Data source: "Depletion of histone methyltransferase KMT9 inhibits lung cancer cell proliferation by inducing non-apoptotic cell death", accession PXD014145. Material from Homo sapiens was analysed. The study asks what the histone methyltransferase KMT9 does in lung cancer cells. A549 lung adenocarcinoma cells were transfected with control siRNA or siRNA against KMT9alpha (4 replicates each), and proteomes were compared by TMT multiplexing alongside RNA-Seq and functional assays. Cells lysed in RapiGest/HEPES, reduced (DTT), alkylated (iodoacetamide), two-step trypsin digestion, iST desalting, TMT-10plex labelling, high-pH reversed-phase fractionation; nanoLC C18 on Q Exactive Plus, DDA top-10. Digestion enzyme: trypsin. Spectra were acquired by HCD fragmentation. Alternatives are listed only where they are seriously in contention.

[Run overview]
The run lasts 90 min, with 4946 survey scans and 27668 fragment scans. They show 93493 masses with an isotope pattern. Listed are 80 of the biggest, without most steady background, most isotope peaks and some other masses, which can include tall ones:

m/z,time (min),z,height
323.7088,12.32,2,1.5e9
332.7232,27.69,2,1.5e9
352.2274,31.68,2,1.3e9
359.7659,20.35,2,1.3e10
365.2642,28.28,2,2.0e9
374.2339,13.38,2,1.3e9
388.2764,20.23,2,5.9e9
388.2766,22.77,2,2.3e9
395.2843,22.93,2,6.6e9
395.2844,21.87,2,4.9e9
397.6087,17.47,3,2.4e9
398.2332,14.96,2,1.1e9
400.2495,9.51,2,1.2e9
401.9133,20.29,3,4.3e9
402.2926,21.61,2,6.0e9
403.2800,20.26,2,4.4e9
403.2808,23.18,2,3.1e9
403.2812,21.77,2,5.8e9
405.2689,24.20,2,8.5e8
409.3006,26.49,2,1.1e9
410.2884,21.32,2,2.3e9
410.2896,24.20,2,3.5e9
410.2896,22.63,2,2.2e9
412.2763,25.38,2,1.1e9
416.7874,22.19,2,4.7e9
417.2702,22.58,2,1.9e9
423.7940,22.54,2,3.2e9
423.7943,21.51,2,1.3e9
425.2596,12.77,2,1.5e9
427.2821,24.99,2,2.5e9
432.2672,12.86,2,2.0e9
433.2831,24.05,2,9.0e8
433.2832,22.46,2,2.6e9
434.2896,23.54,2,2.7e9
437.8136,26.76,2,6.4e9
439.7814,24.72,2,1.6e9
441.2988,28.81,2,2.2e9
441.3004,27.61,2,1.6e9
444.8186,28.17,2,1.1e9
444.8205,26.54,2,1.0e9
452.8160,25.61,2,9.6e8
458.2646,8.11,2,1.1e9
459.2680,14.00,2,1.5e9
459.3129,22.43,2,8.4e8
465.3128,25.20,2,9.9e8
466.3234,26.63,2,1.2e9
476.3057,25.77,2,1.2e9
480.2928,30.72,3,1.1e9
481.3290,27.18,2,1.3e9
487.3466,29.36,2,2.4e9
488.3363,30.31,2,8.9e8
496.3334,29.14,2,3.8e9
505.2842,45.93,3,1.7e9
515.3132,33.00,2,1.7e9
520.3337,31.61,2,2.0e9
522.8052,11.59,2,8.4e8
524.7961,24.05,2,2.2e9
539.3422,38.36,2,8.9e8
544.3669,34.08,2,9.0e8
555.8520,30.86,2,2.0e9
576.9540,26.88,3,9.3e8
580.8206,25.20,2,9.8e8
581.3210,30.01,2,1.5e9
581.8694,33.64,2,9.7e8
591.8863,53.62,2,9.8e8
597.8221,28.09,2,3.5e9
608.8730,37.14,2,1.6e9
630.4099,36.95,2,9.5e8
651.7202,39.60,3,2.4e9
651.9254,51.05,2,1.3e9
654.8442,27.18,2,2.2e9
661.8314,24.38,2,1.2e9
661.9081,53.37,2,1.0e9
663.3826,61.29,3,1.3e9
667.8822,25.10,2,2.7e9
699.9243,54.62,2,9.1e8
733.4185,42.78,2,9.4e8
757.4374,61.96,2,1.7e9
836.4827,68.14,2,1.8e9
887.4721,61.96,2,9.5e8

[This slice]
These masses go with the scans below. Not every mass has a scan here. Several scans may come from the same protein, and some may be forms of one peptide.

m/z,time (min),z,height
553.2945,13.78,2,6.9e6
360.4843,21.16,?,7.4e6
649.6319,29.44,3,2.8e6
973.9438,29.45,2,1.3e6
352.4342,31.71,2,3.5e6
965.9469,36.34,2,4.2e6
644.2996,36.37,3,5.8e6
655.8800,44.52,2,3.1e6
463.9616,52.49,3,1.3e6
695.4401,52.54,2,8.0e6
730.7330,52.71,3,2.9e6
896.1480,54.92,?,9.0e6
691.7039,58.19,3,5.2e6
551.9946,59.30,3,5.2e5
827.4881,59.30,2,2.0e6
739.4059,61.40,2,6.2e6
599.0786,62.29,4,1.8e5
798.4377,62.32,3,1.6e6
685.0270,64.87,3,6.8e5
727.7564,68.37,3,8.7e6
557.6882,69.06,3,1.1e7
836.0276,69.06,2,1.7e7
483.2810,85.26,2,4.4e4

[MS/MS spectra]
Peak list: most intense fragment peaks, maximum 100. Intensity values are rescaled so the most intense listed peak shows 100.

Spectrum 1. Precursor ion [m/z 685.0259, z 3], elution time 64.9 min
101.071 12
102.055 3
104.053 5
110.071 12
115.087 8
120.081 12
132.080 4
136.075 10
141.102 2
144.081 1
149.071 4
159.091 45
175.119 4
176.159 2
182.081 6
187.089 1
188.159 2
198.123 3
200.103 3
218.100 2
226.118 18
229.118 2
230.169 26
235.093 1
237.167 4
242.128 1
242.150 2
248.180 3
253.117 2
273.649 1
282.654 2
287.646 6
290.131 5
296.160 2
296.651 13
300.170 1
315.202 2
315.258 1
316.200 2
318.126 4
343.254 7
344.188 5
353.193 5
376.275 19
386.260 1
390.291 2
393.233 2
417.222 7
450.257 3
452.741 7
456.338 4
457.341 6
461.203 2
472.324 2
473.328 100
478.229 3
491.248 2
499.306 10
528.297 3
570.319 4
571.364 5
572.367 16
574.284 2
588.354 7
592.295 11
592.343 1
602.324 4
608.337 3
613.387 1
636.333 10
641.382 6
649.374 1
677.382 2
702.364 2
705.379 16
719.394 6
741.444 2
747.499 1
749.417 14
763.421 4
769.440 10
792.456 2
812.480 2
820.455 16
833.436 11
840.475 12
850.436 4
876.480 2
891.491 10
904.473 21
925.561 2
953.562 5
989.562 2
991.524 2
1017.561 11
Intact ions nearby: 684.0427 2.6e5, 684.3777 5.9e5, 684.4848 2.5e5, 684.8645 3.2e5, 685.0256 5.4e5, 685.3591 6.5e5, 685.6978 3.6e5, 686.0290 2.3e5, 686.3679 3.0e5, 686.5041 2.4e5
Sequence: [TMT6plex]-M[Oxidation]NTLQAIWMMDPK[TMT6plex]
Confidence in the match: 0.99
From: Heat shock protein 75 kDa, mitochondrial (TRAP1, Q12931)
Ions assigned: y(1) (376.275); y(2) (473.328); y(2)(2+) (237.167); y(3) (588.354); y(4) (719.394); y(5) (850.436); b(2) (491.248); b(3) (592.295); b(4) (705.379); b(5) (833.436); b(6) (904.473); b(7) (1017.561); y(4)-NH3 (702.364); b(3)-CH4SO (528.297); b(3)-H2O (574.284); b(4)-CH4SO (641.382); b(5)-CH4SO (769.440); b(6)-CH4SO (840.475); b(7)-CH4SO (953.562); a(4) (677.382); a(6) (876.480); a(7) (989.562); internal-QA (200.103); internal-LQ (242.150); internal-WM-CO (290.131); internal-IW (300.170); internal-WM (318.126); immonium Q (101.071); immonium M (104.053); immonium W (159.091); cleaved tag (230.169)

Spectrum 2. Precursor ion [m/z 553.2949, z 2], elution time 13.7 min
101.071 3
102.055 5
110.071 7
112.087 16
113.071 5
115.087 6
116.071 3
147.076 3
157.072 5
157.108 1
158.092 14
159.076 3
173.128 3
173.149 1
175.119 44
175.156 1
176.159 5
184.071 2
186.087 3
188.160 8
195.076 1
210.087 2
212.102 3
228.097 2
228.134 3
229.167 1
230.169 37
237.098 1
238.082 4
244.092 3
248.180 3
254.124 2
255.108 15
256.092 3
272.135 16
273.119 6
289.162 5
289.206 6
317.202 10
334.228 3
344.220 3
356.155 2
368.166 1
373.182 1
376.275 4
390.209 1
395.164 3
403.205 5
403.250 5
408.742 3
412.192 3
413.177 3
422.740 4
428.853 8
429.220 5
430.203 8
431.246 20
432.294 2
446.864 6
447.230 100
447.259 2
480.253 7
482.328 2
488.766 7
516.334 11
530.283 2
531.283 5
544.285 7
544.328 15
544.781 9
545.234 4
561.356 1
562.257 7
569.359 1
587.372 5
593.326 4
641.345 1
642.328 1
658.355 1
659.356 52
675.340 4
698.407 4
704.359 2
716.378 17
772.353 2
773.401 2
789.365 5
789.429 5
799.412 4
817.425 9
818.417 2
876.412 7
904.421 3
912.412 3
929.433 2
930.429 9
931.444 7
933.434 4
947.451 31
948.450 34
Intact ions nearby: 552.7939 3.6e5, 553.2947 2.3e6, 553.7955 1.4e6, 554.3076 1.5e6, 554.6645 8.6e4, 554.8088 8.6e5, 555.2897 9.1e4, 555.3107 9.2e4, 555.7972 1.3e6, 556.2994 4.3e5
Sequence: [TMT6plex]-SNLDGTNR
Confidence in the match: 0.99
From: Low-density lipoprotein receptor-related protein 6 (LRP6, O75581)
Ions assigned: y(1) (175.119); y(2) (289.162); y(3) (390.209); y(4) (447.230); y(5) (562.257); y(6) (675.340); b(1) (317.202); b(2) (431.246); b(3) (544.328); b(4) (659.356); b(5) (716.378); b(6) (817.425); y(1)-H2O (157.108); y(1)-NH3 (158.092); y(2)-NH3 (272.135); y(3)-NH3 (373.182); y(4)-H2O (429.220); y(4)-NH3 (430.203); y(5)-NH3 (545.234); y(5)-NH3(2+) (273.119); y(7)-NH3 (772.353); b(4)-H2O (641.345); b(4)-NH3 (642.328); b(6)-H2O (799.412); a(1) (289.206); a(2) (403.250); a(3) (516.334); a(6) (789.429); precursor-H2O(2+) (544.285); precursor-NH3(2+) (544.781); internal-GT (159.076); internal-NL (228.134); immonium R-NH3 (112.087); cleaved tag (230.169)

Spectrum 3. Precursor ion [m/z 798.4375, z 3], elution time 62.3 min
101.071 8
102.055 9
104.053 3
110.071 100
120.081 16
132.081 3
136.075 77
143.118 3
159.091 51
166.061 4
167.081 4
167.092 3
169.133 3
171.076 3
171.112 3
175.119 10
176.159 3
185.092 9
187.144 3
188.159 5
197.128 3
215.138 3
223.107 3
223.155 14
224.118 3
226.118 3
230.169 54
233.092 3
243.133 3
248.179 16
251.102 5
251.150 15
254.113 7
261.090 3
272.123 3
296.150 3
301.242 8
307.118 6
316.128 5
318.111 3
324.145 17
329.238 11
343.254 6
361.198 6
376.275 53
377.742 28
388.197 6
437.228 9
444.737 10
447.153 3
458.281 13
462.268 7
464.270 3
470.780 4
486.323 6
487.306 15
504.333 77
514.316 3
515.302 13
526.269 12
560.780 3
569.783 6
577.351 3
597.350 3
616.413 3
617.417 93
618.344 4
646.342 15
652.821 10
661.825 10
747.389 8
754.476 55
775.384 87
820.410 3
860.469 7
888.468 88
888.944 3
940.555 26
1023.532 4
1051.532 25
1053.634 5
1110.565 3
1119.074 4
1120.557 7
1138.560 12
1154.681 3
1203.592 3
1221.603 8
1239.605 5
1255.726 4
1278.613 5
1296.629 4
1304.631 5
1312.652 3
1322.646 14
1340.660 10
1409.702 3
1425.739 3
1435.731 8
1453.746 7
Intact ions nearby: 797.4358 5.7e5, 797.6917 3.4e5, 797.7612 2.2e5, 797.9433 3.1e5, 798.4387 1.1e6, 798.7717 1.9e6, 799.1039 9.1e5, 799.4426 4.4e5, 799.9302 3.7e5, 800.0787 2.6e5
Sequence: [TMT6plex]-VEGMEIYSTTLWHLQK[TMT6plex]
Confidence in the match: 0.99
From: Cell division cycle protein 27 homolog (CDC27, P30260)
Ions assigned: y(1) (376.275); y(2) (504.333); y(3) (617.417); y(4) (754.476); y(4)(2+) (377.742); y(5) (940.555); y(5)(2+) (470.780); y(6) (1053.634); y(7) (1154.681); y(8) (1255.726); b(1) (329.238); b(2) (458.281); b(3) (515.302); b(4) (646.342); b(5) (775.384); b(6) (888.468); b(7) (1051.532); b(8) (1138.560); b(9) (1239.605); b(10) (1340.660); b(11) (1453.746); b(13)(2+) (888.944); y(2)-H2O (486.323); y(5)-NH3(2+) (462.268); b(8)-H2O (1120.557); b(9)-H2O (1221.603); b(10)-H2O (1322.646); b(11)-H2O (1435.731); a(1) (301.242); a(3) (487.306); a(4) (618.344); a(5) (747.389); a(6) (860.469); a(7) (1023.532); a(8) (1110.565); a(11) (1425.739); internal-TL-CO (187.144); internal-TL-H2O (197.128); internal-TL (215.138); internal-YS-CO (223.107); internal-HL-CO (223.155); internal-YS-H2O (233.092); internal-EI (243.133); internal-YS (251.102); internal-HL (251.150); internal-ME (261.090); internal-WH-CO (296.150); internal-EGM (318.111); internal-WH (324.145); internal-LWH (437.228); internal-EGME (447.153); immonium Q (101.071); immonium E (102.055); immonium M (104.053); immonium H (110.071); immonium Y (136.075); immonium W (159.091); cleaved tag (230.169)

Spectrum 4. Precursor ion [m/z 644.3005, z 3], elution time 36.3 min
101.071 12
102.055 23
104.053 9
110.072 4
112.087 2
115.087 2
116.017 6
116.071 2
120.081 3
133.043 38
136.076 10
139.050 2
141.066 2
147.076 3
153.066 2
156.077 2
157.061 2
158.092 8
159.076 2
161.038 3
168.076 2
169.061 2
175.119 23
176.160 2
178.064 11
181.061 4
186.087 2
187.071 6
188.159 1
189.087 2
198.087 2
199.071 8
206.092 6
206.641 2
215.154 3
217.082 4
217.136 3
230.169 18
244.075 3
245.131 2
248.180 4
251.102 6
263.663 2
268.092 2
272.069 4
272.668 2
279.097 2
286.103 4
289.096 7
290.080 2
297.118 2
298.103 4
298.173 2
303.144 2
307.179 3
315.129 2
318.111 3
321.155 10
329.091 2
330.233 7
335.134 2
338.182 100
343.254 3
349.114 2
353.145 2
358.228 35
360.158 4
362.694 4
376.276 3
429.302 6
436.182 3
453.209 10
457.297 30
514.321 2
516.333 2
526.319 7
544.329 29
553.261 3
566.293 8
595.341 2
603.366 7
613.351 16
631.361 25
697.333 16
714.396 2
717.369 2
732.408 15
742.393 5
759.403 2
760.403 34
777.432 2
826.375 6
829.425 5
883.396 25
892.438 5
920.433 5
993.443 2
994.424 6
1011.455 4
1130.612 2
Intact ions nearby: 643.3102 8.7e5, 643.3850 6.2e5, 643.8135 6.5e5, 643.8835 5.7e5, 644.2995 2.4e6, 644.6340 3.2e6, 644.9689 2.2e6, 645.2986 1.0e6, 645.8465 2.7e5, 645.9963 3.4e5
Sequence: [TMT6plex]-QVSSEC[Carbamidomethyl]QGEMLDYR
Confidence in the match: 0.99
From: Golgi apparatus protein 1 (GLG1, Q92896)
Ions assigned: y(1) (175.119); y(2) (338.182); y(3) (453.209); y(4) (566.293); y(5) (697.333); y(6) (826.375); y(7) (883.396); y(8) (1011.455); b(1) (358.228); b(2) (457.297); b(3) (544.329); b(4) (631.361); b(5) (760.403); b(6) (920.433); y(1)-NH3 (158.092); y(2)-NH3 (321.155); y(3)-NH3 (436.182); y(8)-H2O (993.443); y(8)-NH3 (994.424); b(3)-H2O (526.319); b(4)-H2O (613.351); b(5)-H2O (742.393); a(1) (330.233); a(2) (429.302); a(3) (516.333); a(4) (603.366); a(5) (732.408); a(6) (892.438); internal-GE-CO (159.076); internal-GE-H2O (169.061); internal-QG (186.087); internal-GE (187.071); internal-SE-CO (189.087); internal-SE-H2O (199.071); internal-SE (217.082); internal-ML-CO (217.136); internal-ML (245.131); internal-DY-CO (251.102); internal-EC[Carbamidomethyl]-H2O (272.069); internal-DY (279.097); internal-C[Carbamidomethyl]Q (289.096); internal-EC[Carbamidomethyl] (290.080); internal-QGE-H2O (297.118); internal-QGE (315.129); internal-GEM (318.111); internal-MLD (360.158); immonium Q (101.071); immonium E (102.055); immonium M (104.053); immonium R-NH3 (112.087); immonium C(cam) (133.043); immonium Y (136.076); cleaved tag (230.169)

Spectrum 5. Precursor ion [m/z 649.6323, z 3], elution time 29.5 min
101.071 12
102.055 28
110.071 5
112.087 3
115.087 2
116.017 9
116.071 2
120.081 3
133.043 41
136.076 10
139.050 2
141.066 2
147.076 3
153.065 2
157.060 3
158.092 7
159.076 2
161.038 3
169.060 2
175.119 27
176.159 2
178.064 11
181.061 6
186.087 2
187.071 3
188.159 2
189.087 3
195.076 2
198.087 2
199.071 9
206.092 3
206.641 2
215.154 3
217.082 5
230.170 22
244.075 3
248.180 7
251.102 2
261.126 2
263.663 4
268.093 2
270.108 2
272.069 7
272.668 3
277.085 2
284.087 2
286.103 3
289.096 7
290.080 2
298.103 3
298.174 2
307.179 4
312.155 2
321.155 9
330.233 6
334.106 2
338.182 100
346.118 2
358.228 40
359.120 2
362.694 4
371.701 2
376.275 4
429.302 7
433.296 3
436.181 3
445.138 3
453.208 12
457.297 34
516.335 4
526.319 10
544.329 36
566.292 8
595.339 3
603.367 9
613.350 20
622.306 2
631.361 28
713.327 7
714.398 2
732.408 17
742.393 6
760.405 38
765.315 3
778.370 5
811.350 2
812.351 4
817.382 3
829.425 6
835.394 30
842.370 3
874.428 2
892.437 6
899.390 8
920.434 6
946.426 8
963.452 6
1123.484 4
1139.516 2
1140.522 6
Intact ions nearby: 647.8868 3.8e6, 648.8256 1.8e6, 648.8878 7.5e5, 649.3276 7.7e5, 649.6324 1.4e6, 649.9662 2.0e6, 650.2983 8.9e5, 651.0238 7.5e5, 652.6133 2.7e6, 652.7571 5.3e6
Against scan 4, the neutral mass is about 16.00 Da heavier. The peaks in common include that scan's b(3), b(4), b(5), b(6), y(1), y(2), y(3) and y(4). Moved by the same mass: scan 4's y(5) to 713.327, y(6) to 842.370, y(7) to 899.390.
Sequence: [TMT6plex]-QVSSEC[Carbamidomethyl]QGEM[Oxidation]LDYR
Confidence in the match: 0.99
From: Golgi apparatus protein 1 (GLG1, Q92896)
Ions assigned: y(1) (175.119); y(2) (338.182); y(3) (453.208); y(4) (566.292); y(5) (713.327); y(6) (842.370); y(7) (899.390); b(1) (358.228); b(2) (457.297); b(3) (544.329); b(4) (631.361); b(5) (760.405); b(6) (920.434); y(1)-NH3 (158.092); y(2)-NH3 (321.155); y(3)-NH3 (436.181); y(6)-CH4SO (778.370); y(7)-CH4SO (835.394); y(8)-CH4SO (963.452); y(9)-CH4SO (1123.484); b(3)-H2O (526.319); b(4)-H2O (613.350); b(5)-H2O (742.393); a(1) (330.233); a(2) (429.302); a(3) (516.335); a(4) (603.367); a(5) (732.408); a(6) (892.437); internal-GE-CO (159.076); internal-GE-H2O (169.060); internal-QG (186.087); internal-GE (187.071); internal-SE-CO (189.087); internal-SE-H2O (199.071); internal-SE (217.082); internal-M[Oxidation]L (261.126); internal-EC[Carbamidomethyl]-H2O (272.069); internal-EM[Oxidation] (277.085); internal-C[Carbamidomethyl]Q (289.096); internal-EC[Carbamidomethyl] (290.080); internal-GEM[Oxidation] (334.106); internal-C[Carbamidomethyl]QG (346.118); immonium Q (101.071); immonium E (102.055); immonium R-NH3 (112.087); immonium C(cam) (133.043); immonium Y (136.076); cleaved tag (230.170)

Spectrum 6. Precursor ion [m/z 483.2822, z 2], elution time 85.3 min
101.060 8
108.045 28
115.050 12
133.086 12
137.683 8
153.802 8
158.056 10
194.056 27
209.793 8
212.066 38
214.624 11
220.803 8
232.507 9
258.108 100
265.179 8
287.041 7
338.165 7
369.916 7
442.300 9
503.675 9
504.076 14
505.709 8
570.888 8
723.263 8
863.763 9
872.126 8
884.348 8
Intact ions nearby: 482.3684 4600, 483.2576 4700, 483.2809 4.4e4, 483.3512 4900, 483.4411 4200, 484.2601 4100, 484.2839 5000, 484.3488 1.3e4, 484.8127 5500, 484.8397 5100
Sequence: none found

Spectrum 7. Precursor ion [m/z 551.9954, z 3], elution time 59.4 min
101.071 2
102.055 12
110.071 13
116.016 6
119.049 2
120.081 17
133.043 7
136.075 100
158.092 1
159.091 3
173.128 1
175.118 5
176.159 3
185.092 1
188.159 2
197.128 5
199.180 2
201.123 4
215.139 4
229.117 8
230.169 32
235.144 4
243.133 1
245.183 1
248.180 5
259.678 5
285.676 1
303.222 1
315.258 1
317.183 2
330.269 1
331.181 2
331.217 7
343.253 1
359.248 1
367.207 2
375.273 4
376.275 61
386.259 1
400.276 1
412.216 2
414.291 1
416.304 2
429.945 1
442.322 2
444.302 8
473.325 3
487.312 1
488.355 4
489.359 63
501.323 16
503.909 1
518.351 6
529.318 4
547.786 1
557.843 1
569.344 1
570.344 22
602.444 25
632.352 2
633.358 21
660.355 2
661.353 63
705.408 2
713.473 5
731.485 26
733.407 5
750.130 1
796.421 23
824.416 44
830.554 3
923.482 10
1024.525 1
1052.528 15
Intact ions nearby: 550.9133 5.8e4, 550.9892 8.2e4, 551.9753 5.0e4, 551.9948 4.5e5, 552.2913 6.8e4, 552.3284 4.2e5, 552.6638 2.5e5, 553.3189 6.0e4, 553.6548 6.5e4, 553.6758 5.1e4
Sequence: [TMT6plex]-TLGC[Carbamidomethyl]YVEILK[TMT6plex]
Confidence in the match: 0.99
From: C-Maf-inducing protein (CMIP, Q8IY22)
Ions assigned: y(1) (376.275); y(2) (489.359); y(2)(2+) (245.183); y(3) (602.444); y(4) (731.485); y(5) (830.554); b(1) (331.217); b(2) (444.302); b(3) (501.323); b(4) (661.353); b(5) (824.416); b(6) (923.482); b(7) (1052.528); y(1)-NH3 (359.248); y(4)-H2O (713.473); a(1) (303.222); a(2) (416.304); a(3) (473.325); a(4) (633.358); a(5) (796.421); a(7) (1024.525); internal-VE-CO (201.123); internal-EI-CO (215.139); internal-VE (229.117); internal-EI (243.133); immonium E (102.055); immonium C(cam) (133.043); immonium Y (136.075); cleaved tag (230.169)

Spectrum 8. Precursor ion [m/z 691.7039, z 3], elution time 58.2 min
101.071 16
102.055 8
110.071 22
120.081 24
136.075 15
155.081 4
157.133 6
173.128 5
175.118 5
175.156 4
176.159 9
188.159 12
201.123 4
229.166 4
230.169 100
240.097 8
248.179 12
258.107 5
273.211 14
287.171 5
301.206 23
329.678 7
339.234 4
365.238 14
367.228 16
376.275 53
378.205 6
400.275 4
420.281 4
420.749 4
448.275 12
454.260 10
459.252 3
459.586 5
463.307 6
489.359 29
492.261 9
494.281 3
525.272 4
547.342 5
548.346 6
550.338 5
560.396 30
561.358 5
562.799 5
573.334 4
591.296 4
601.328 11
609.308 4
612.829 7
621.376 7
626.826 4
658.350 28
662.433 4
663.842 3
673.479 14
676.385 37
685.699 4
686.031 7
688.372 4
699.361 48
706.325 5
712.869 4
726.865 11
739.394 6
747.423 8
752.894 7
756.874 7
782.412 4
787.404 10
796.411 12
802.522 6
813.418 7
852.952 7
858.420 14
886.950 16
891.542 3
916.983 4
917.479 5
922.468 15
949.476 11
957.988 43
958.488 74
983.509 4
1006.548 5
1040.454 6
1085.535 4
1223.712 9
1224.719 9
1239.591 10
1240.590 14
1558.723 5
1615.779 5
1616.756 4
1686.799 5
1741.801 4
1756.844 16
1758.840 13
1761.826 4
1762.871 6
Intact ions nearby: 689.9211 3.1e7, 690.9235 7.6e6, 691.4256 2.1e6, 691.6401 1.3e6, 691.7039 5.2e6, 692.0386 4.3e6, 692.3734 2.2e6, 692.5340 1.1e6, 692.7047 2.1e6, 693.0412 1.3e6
Sequence: [TMT6plex]-AFLDALQNQAEASSK[TMT6plex] with a sodium ion in place of a proton (+21.982 Da); the site is not settled
Confidence in the match: 0.90
From: Heat shock protein 75 kDa, mitochondrial (TRAP1, Q12931)
Ions assigned: y(1) (376.275); y(2) (463.307); y(3) (550.338); y(4) (621.376); y(8) (1085.535); y(10)(2+) (663.842); y(11)(2+) (699.361); y(12)(2+) (756.874); y(13)(2+) (813.418); y(14)(2+) (886.950); b(1) (301.206); b(2) (448.275); b(3) (561.358); b(4) (676.385); b(5) (747.423); a(1) (273.211); a(2) (420.281); precursor-H2O(3+) (685.699); precursor-NH3(3+) (686.031); immonium Q (101.071); immonium F (120.081); cleaved tag (230.169)

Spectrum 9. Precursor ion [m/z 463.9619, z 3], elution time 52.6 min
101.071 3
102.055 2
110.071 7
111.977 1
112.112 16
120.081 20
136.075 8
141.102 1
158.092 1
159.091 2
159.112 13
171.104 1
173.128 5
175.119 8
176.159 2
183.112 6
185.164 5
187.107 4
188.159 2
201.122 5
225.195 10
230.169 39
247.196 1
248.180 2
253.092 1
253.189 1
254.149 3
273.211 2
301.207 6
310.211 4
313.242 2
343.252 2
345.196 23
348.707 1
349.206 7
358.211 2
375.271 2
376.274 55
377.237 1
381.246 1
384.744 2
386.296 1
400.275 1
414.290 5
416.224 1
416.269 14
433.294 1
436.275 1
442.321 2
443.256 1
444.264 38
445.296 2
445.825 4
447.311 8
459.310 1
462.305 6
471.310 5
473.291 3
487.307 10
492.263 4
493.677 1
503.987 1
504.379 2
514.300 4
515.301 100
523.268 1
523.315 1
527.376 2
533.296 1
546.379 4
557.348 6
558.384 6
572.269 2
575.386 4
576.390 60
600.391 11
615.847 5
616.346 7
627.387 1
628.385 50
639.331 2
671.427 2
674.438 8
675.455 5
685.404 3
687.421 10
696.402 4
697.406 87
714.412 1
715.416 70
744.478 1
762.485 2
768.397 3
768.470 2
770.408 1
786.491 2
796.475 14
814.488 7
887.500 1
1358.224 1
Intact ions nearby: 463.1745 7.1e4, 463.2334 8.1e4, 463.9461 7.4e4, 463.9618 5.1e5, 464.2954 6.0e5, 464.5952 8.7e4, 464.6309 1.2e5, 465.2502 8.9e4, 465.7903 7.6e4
Sequence: [TMT6plex]-DVALSVLSK[TMT6plex]
Confidence in the match: 0.99
From: Cell division cycle protein 27 homolog (CDC27, P30260)
Ions assigned: y(1) (376.274); y(3) (576.390); y(4) (675.455); y(5) (762.485); b(1) (345.196); b(2) (444.264); b(3) (515.301); b(4) (628.385); b(5) (715.416); b(6) (814.488); y(2)-H2O (445.296); y(3)-H2O (558.384); y(5)-H2O (744.478); b(5)-H2O (697.406); b(6)-H2O (796.475); a(2) (416.269); a(3) (487.307); a(4) (600.391); a(5) (687.421); a(6) (786.491); internal-SV-CO (159.112); internal-LS-CO (173.128); internal-LS-H2O (183.112); internal-SV (187.107); internal-LS (201.122); cleaved tag (230.169)

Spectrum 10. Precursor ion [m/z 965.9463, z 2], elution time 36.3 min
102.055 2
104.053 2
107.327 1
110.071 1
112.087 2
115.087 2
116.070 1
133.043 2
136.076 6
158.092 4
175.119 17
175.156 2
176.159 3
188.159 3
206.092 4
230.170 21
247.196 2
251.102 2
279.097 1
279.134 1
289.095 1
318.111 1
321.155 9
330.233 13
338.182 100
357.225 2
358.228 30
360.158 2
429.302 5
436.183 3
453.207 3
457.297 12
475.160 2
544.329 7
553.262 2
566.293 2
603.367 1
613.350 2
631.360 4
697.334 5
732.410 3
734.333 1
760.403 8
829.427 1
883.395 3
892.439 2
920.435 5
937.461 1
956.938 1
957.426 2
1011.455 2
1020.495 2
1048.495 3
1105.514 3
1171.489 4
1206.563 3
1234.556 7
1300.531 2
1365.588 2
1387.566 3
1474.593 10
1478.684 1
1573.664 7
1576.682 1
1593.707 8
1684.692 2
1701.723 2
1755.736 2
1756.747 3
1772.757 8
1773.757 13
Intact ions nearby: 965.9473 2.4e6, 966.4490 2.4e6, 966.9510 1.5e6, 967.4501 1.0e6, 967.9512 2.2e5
Same neutral mass as scan 4, at another charge and at about the same time. Recurring here: that scan's b(6), y(1), y(2), y(3), y(4), y(5), y(7) and y(8).
Sequence: [TMT6plex]-QVSSEC[Carbamidomethyl]QGEMLDYR
Confidence in the match: 0.99
From: Golgi apparatus protein 1 (GLG1, Q92896)
Ions assigned: y(1) (175.119); y(2) (338.182); y(3) (453.207); y(4) (566.293); y(5) (697.334); y(7) (883.395); y(8) (1011.455); y(9) (1171.489); y(10) (1300.531); y(11) (1387.566); y(12) (1474.593); y(13) (1573.664); b(1) (358.228); b(2) (457.297); b(3) (544.329); b(4) (631.360); b(5) (760.403); b(6) (920.435); b(7) (1048.495); b(8) (1105.514); b(9) (1234.556); b(10) (1365.588); b(11) (1478.684); b(12) (1593.707); y(1)-NH3 (158.092); y(2)-NH3 (321.155); y(3)-NH3 (436.183); b(4)-H2O (613.350); b(12)-NH3 (1576.682); a(1) (330.233); a(2) (429.302); a(4) (603.367); a(5) (732.410); a(6) (892.439); a(7) (1020.495); a(9) (1206.563); precursor-H2O(2+) (956.938); precursor-NH3(2+) (957.426); internal-DY-CO (251.102); internal-DY (279.097); internal-C[Carbamidomethyl]Q (289.095); internal-GEM (318.111); internal-MLD (360.158); internal-EC[Carbamidomethyl]QG (475.160); immonium E (102.055); immonium M (104.053); immonium R-NH3 (112.087); immonium C(cam) (133.043); immonium Y (136.076); cleaved tag (230.170)

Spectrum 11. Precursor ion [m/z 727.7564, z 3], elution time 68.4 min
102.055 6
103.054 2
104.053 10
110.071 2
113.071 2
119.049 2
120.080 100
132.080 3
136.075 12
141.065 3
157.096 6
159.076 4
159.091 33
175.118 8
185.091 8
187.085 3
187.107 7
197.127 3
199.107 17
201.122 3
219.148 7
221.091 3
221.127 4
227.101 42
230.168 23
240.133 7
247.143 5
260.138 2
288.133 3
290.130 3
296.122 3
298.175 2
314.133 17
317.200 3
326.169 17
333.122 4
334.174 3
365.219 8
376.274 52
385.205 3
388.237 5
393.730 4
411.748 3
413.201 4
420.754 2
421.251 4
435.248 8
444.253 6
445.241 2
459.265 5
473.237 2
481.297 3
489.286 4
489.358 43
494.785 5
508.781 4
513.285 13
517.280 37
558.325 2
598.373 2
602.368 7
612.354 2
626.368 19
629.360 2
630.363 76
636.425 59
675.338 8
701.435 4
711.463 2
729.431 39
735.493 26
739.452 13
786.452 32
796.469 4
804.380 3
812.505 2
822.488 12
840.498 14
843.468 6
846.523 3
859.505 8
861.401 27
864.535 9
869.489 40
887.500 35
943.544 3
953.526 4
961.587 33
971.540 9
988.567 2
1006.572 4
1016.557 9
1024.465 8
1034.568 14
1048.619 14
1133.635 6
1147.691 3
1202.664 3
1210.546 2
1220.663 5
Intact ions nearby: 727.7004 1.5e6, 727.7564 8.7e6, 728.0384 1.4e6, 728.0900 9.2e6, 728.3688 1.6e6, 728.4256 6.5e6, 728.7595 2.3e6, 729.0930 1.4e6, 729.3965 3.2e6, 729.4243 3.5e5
Sequence: [TMT6plex]-SAELVGTFVSPEVFLK[TMT6plex]
Confidence in the match: 0.99
From: Dynein axonemal assembly factor 5 (DNAAF5, Q86Y56)
Ions assigned: y(1) (376.274); y(2) (489.358); y(3) (636.425); y(4) (735.493); y(5) (864.535); y(6) (961.587); y(6)(2+) (481.297); y(7) (1048.619); y(8) (1147.691); b(1) (317.200); b(2) (388.237); b(3) (517.280); b(4) (630.363); b(5) (729.431); b(6) (786.452); b(7) (887.500); b(8) (1034.568); b(9) (1133.635); b(10) (1220.663); y(5)-H2O (846.523); b(4)-H2O (612.354); b(7)-H2O (869.489); b(8)-H2O (1016.557); b(10)-H2O (1202.664); a(3) (489.286); a(4) (602.368); a(5) (701.435); a(7) (859.505); a(8) (1006.572); internal-GT-H2O (141.065); internal-VG (157.096); internal-GT (159.076); internal-SP (185.091); internal-VS (187.107); internal-PE-CO (199.107); internal-FV-CO (219.148); internal-PE (227.101); internal-FV (247.143); internal-SPE-H2O (296.122); internal-SPE (314.133); internal-PEV (326.169); internal-FVS (334.174); internal-VSPE (413.201); internal-PEVF (473.237); immonium E (102.055); immonium F (120.080); cleaved tag (230.168)

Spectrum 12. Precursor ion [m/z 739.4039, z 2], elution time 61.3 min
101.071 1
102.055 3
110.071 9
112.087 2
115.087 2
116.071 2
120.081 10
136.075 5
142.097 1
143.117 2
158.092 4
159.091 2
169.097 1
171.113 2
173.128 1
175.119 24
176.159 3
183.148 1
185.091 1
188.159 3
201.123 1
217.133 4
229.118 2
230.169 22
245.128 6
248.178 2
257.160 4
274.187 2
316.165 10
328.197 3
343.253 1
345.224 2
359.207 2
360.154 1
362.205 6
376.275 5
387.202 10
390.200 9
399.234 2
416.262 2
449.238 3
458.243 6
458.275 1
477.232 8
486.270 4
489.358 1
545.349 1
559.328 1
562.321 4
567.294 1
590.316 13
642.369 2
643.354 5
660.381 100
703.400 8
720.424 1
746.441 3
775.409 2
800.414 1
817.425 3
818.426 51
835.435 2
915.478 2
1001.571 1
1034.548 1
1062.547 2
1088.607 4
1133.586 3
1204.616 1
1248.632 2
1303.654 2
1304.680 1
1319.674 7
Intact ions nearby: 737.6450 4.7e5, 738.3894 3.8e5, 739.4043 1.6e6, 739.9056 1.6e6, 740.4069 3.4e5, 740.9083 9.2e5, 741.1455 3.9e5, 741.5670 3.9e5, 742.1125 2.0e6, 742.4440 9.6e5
Sequence: [TMT6plex]-C[Carbamidomethyl]SLLDPFAAVR
Confidence in the match: 0.99
From: Dynein axonemal assembly factor 5 (DNAAF5, Q86Y56)
Ions assigned: y(1) (175.119); y(2) (274.187); y(3) (345.224); y(4) (416.262); y(6) (660.381); y(7) (775.409); y(9) (1001.571); y(10) (1088.607); b(1) (390.200); b(2) (477.232); b(3) (590.316); b(4) (703.400); b(5) (818.426); b(6) (915.478); b(7) (1062.547); b(8) (1133.586); b(9) (1204.616); y(1)-NH3 (158.092); y(2)-NH3 (257.160); y(3)-NH3 (328.197); y(4)-NH3 (399.234); y(6)-NH3 (643.354); b(5)-H2O (800.414); a(1) (362.205); a(2) (449.238); a(3) (562.321); a(7) (1034.548); internal-AV-CO (143.117); internal-AV (171.113); internal-SL-CO (173.128); internal-SL (201.123); internal-PF-CO (217.133); internal-LD (229.118); internal-PF (245.128); internal-PFA (316.165); internal-DPF (360.154); internal-PFAA (387.202); internal-PFAAV (486.270); immonium R-NH3 (112.087); immonium F (120.081); cleaved tag (230.169)

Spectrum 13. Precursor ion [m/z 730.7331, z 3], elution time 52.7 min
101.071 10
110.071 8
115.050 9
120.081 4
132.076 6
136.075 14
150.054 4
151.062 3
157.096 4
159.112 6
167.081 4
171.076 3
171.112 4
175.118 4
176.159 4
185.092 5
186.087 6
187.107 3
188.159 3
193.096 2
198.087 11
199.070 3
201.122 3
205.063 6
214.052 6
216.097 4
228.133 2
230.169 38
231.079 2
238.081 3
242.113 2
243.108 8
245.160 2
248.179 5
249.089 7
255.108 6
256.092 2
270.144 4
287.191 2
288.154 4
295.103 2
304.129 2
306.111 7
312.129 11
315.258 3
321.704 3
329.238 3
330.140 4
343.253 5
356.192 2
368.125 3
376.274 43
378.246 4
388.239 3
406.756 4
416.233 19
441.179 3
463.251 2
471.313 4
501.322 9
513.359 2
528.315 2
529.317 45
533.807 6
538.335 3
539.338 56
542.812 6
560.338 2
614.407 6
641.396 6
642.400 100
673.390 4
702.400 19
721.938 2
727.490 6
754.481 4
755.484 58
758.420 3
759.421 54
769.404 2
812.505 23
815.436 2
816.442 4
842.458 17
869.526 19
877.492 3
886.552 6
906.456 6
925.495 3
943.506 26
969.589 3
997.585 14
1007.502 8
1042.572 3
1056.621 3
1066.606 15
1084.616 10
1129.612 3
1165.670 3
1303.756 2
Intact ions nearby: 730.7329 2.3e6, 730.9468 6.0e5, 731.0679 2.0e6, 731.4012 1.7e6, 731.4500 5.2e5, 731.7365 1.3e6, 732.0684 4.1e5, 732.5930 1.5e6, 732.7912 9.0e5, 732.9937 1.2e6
Sequence: [TMT6plex]-GEILIGGQSVTM[Oxidation]GYYK[TMT6plex]
Confidence in the match: 0.99
From: Fatty acid CoA ligase Acsl3 (ACSL3, O95573)
Ions assigned: y(1) (376.274); y(2) (539.338); y(3) (702.400); y(4) (759.421); y(5) (906.456); y(6) (1007.502); b(1) (287.191); b(2) (416.233); b(3) (529.317); b(4) (642.400); b(5) (755.484); b(6) (812.505); b(7) (869.526); b(8) (997.585); b(9) (1084.616); y(5)-CH4SO (842.458); y(7)-CH4SO (1042.572); y(8)-CH4SO (1129.612); y(15)-H2O(2+) (943.506); b(9)-H2O (1066.606); b(10)-H2O (1165.670); a(2) (388.239); a(3) (501.322); a(4) (614.407); a(5) (727.490); a(8) (969.589); a(9) (1056.621); internal-GG (115.050); internal-SV-CO (159.112); internal-IG (171.112); internal-GQ (186.087); internal-SV (187.107); internal-QS-H2O (198.087); internal-VT (201.122); internal-M[Oxidation]G (205.063); internal-QS (216.097); internal-IGG (228.133); internal-TM[Oxidation]-H2O (231.079); internal-GGQ (243.108); internal-TM[Oxidation] (249.089); internal-SVT-H2O (270.144); internal-SVT (288.154); internal-TM[Oxidation]G (306.111); internal-GGQS (330.140); internal-IGGQ (356.192); internal-M[Oxidation]GY (368.125); immonium Q (101.071); immonium Y (136.075); cleaved tag (230.169)

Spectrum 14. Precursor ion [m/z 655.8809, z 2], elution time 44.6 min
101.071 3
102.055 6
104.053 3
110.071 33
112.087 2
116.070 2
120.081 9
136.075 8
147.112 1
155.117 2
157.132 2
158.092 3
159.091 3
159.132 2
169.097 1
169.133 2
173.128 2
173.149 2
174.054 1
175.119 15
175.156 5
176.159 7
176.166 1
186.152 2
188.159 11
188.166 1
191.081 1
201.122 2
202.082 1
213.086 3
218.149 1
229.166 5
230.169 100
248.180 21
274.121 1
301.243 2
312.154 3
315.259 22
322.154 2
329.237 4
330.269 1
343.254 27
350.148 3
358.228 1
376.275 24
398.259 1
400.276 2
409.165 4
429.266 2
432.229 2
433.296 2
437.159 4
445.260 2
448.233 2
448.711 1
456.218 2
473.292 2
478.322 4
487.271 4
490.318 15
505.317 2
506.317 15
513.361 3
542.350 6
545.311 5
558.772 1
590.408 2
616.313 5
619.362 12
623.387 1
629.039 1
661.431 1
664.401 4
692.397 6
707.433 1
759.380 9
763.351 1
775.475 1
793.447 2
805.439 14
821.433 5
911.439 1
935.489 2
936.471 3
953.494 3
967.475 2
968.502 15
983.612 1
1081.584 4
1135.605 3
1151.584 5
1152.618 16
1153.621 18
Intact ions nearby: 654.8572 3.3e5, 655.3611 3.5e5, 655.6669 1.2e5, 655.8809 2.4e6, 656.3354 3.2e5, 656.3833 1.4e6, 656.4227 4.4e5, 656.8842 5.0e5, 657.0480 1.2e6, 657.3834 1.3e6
Sequence: unknown

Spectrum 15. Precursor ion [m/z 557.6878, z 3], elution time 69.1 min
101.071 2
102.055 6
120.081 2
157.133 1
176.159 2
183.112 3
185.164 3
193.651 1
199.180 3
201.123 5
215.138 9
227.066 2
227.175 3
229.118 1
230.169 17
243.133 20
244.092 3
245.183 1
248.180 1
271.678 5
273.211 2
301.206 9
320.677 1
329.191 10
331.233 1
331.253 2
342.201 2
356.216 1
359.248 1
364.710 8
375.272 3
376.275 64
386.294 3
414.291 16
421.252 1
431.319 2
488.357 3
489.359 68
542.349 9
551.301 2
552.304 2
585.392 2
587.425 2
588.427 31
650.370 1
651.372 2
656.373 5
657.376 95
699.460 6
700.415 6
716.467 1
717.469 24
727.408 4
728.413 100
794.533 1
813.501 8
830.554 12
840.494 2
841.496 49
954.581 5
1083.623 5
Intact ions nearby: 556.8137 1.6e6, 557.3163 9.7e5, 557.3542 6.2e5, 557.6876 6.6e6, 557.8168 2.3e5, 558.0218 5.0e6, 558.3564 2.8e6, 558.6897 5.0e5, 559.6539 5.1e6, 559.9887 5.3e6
Sequence: [TMT6plex]-AIQDAILEVLK[TMT6plex]
Confidence in the match: 0.99
From: Dynein axonemal assembly factor 5 (DNAAF5, Q86Y56)
Ions assigned: y(1) (376.275); y(2) (489.359); y(2)(2+) (245.183); y(3) (588.427); y(4) (717.469); y(5) (830.554); b(1) (301.206); b(2) (414.291); b(3) (542.349); b(4) (657.376); b(5) (728.413); b(6) (841.496); b(7) (954.581); b(8) (1083.623); y(1)-NH3 (359.248); y(4)-H2O (699.460); a(1) (273.211); a(2) (386.294); a(5) (700.415); a(6) (813.501); internal-IL-CO (199.180); internal-EV-CO (201.123); internal-LE-CO (215.138); internal-IL (227.175); internal-EV (229.118); internal-LE (243.133); internal-QD (244.092); internal-LEV (342.201); internal-ILE (356.216); immonium Q (101.071); immonium E (102.055); cleaved tag (230.169)

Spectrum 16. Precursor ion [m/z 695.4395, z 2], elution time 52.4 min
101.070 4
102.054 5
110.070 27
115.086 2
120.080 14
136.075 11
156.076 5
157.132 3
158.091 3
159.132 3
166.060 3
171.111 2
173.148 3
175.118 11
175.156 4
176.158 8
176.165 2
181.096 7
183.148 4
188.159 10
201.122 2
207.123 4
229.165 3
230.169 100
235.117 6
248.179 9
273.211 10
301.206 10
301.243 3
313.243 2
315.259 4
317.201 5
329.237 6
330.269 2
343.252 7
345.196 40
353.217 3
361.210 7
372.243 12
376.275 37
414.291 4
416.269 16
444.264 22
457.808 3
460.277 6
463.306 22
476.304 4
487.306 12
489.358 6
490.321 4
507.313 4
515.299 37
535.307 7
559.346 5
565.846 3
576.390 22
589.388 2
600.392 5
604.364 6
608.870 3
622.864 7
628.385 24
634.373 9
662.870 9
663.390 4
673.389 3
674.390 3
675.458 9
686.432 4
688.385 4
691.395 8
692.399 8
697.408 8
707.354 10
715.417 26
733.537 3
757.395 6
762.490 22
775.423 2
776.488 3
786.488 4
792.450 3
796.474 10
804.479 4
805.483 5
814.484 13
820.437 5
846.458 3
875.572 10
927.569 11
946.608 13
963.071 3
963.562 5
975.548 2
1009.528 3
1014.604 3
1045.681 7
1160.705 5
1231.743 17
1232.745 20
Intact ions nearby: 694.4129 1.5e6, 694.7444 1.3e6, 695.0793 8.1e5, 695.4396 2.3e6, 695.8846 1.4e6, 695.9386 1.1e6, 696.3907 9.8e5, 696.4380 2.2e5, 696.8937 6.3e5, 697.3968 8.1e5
Same neutral mass as scan 9, at another charge and at about the same time. Recurring here: scan 9's b(3), b(4), b(5), b(6), y(1), y(3), y(4) and y(5).
Sequence: [TMT6plex]-DVALSVLSK[TMT6plex]
Confidence in the match: 0.99
From: Cell division cycle protein 27 homolog (CDC27, P30260)
Ions assigned: y(1) (376.275); y(2) (463.306); y(3) (576.390); y(4) (675.458); y(5) (762.490); y(6) (875.572); y(7) (946.608); y(8) (1045.681); b(1) (345.196); b(2) (444.264); b(3) (515.299); b(4) (628.385); b(5) (715.417); b(6) (814.484); b(7) (927.569); b(8) (1014.604); b(5)-H2O (697.408); b(6)-H2O (796.474); a(1) (317.201); a(2) (416.269); a(3) (487.306); a(4) (600.392); a(6) (786.488); precursor-H2O(2+) (686.432); internal-VA (171.111); internal-LS (201.122); cleaved tag (230.169)

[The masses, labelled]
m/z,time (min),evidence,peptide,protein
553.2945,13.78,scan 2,[TMT6plex]-SNLDGTNR,LRP6
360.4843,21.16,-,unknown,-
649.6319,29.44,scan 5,[TMT6plex]-QVSSEC[Carbamidomethyl]QGEM[Oxidation]LDYR,GLG1
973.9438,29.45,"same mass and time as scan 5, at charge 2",[TMT6plex]-QVSSEC[Carbamidomethyl]QGEM[Oxidation]LDYR,GLG1
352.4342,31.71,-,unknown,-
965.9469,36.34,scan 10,[TMT6plex]-QVSSEC[Carbamidomethyl]QGEMLDYR,GLG1
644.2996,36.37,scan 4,[TMT6plex]-QVSSEC[Carbamidomethyl]QGEMLDYR,GLG1
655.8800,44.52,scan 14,unknown,-
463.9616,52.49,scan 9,[TMT6plex]-DVALSVLSK[TMT6plex],CDC27
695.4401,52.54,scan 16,[TMT6plex]-DVALSVLSK[TMT6plex],CDC27
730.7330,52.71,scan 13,[TMT6plex]-GEILIGGQSVTM[Oxidation]GYYK[TMT6plex],ACSL3
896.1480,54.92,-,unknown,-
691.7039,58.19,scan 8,"[TMT6plex]-AFLDALQNQAEASSK[TMT6plex] plus a sodium ion in place of a proton (+21.982 Da), site not determined",TRAP1
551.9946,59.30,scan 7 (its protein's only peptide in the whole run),[TMT6plex]-TLGC[Carbamidomethyl]YVEILK[TMT6plex],CMIP (rests on one peptide)
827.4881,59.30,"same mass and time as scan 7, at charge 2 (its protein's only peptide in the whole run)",[TMT6plex]-TLGC[Carbamidomethyl]YVEILK[TMT6plex],CMIP (rests on one peptide)
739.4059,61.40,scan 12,[TMT6plex]-C[Carbamidomethyl]SLLDPFAAVR,DNAAF5
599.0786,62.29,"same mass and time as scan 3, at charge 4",[TMT6plex]-VEGMEIYSTTLWHLQK[TMT6plex],CDC27
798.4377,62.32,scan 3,[TMT6plex]-VEGMEIYSTTLWHLQK[TMT6plex],CDC27
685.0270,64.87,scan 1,[TMT6plex]-M[Oxidation]NTLQAIWMMDPK[TMT6plex],TRAP1
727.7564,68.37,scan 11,[TMT6plex]-SAELVGTFVSPEVFLK[TMT6plex],DNAAF5
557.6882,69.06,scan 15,[TMT6plex]-AIQDAILEVLK[TMT6plex],DNAAF5
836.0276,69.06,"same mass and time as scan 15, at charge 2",[TMT6plex]-AIQDAILEVLK[TMT6plex],DNAAF5
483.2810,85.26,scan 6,unknown,-

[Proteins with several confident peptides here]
- Scans 1 and 8: 2 peptides of Heat shock protein 75 kDa, mitochondrial (TRAP1, Q12931). These scans cover residues 182-196 and 292-304 of its 704 residues.
- Scans 3, 9 and 16: 2 peptides of Cell division cycle protein 27 homolog (CDC27, P30260). These scans cover residues 533-557 of its 824 residues.
- Scans 11, 12 and 15: 3 peptides of Dynein axonemal assembly factor 5 (DNAAF5, Q86Y56). These scans cover residues 173-183, 423-438 and 804-814 of its 855 residues.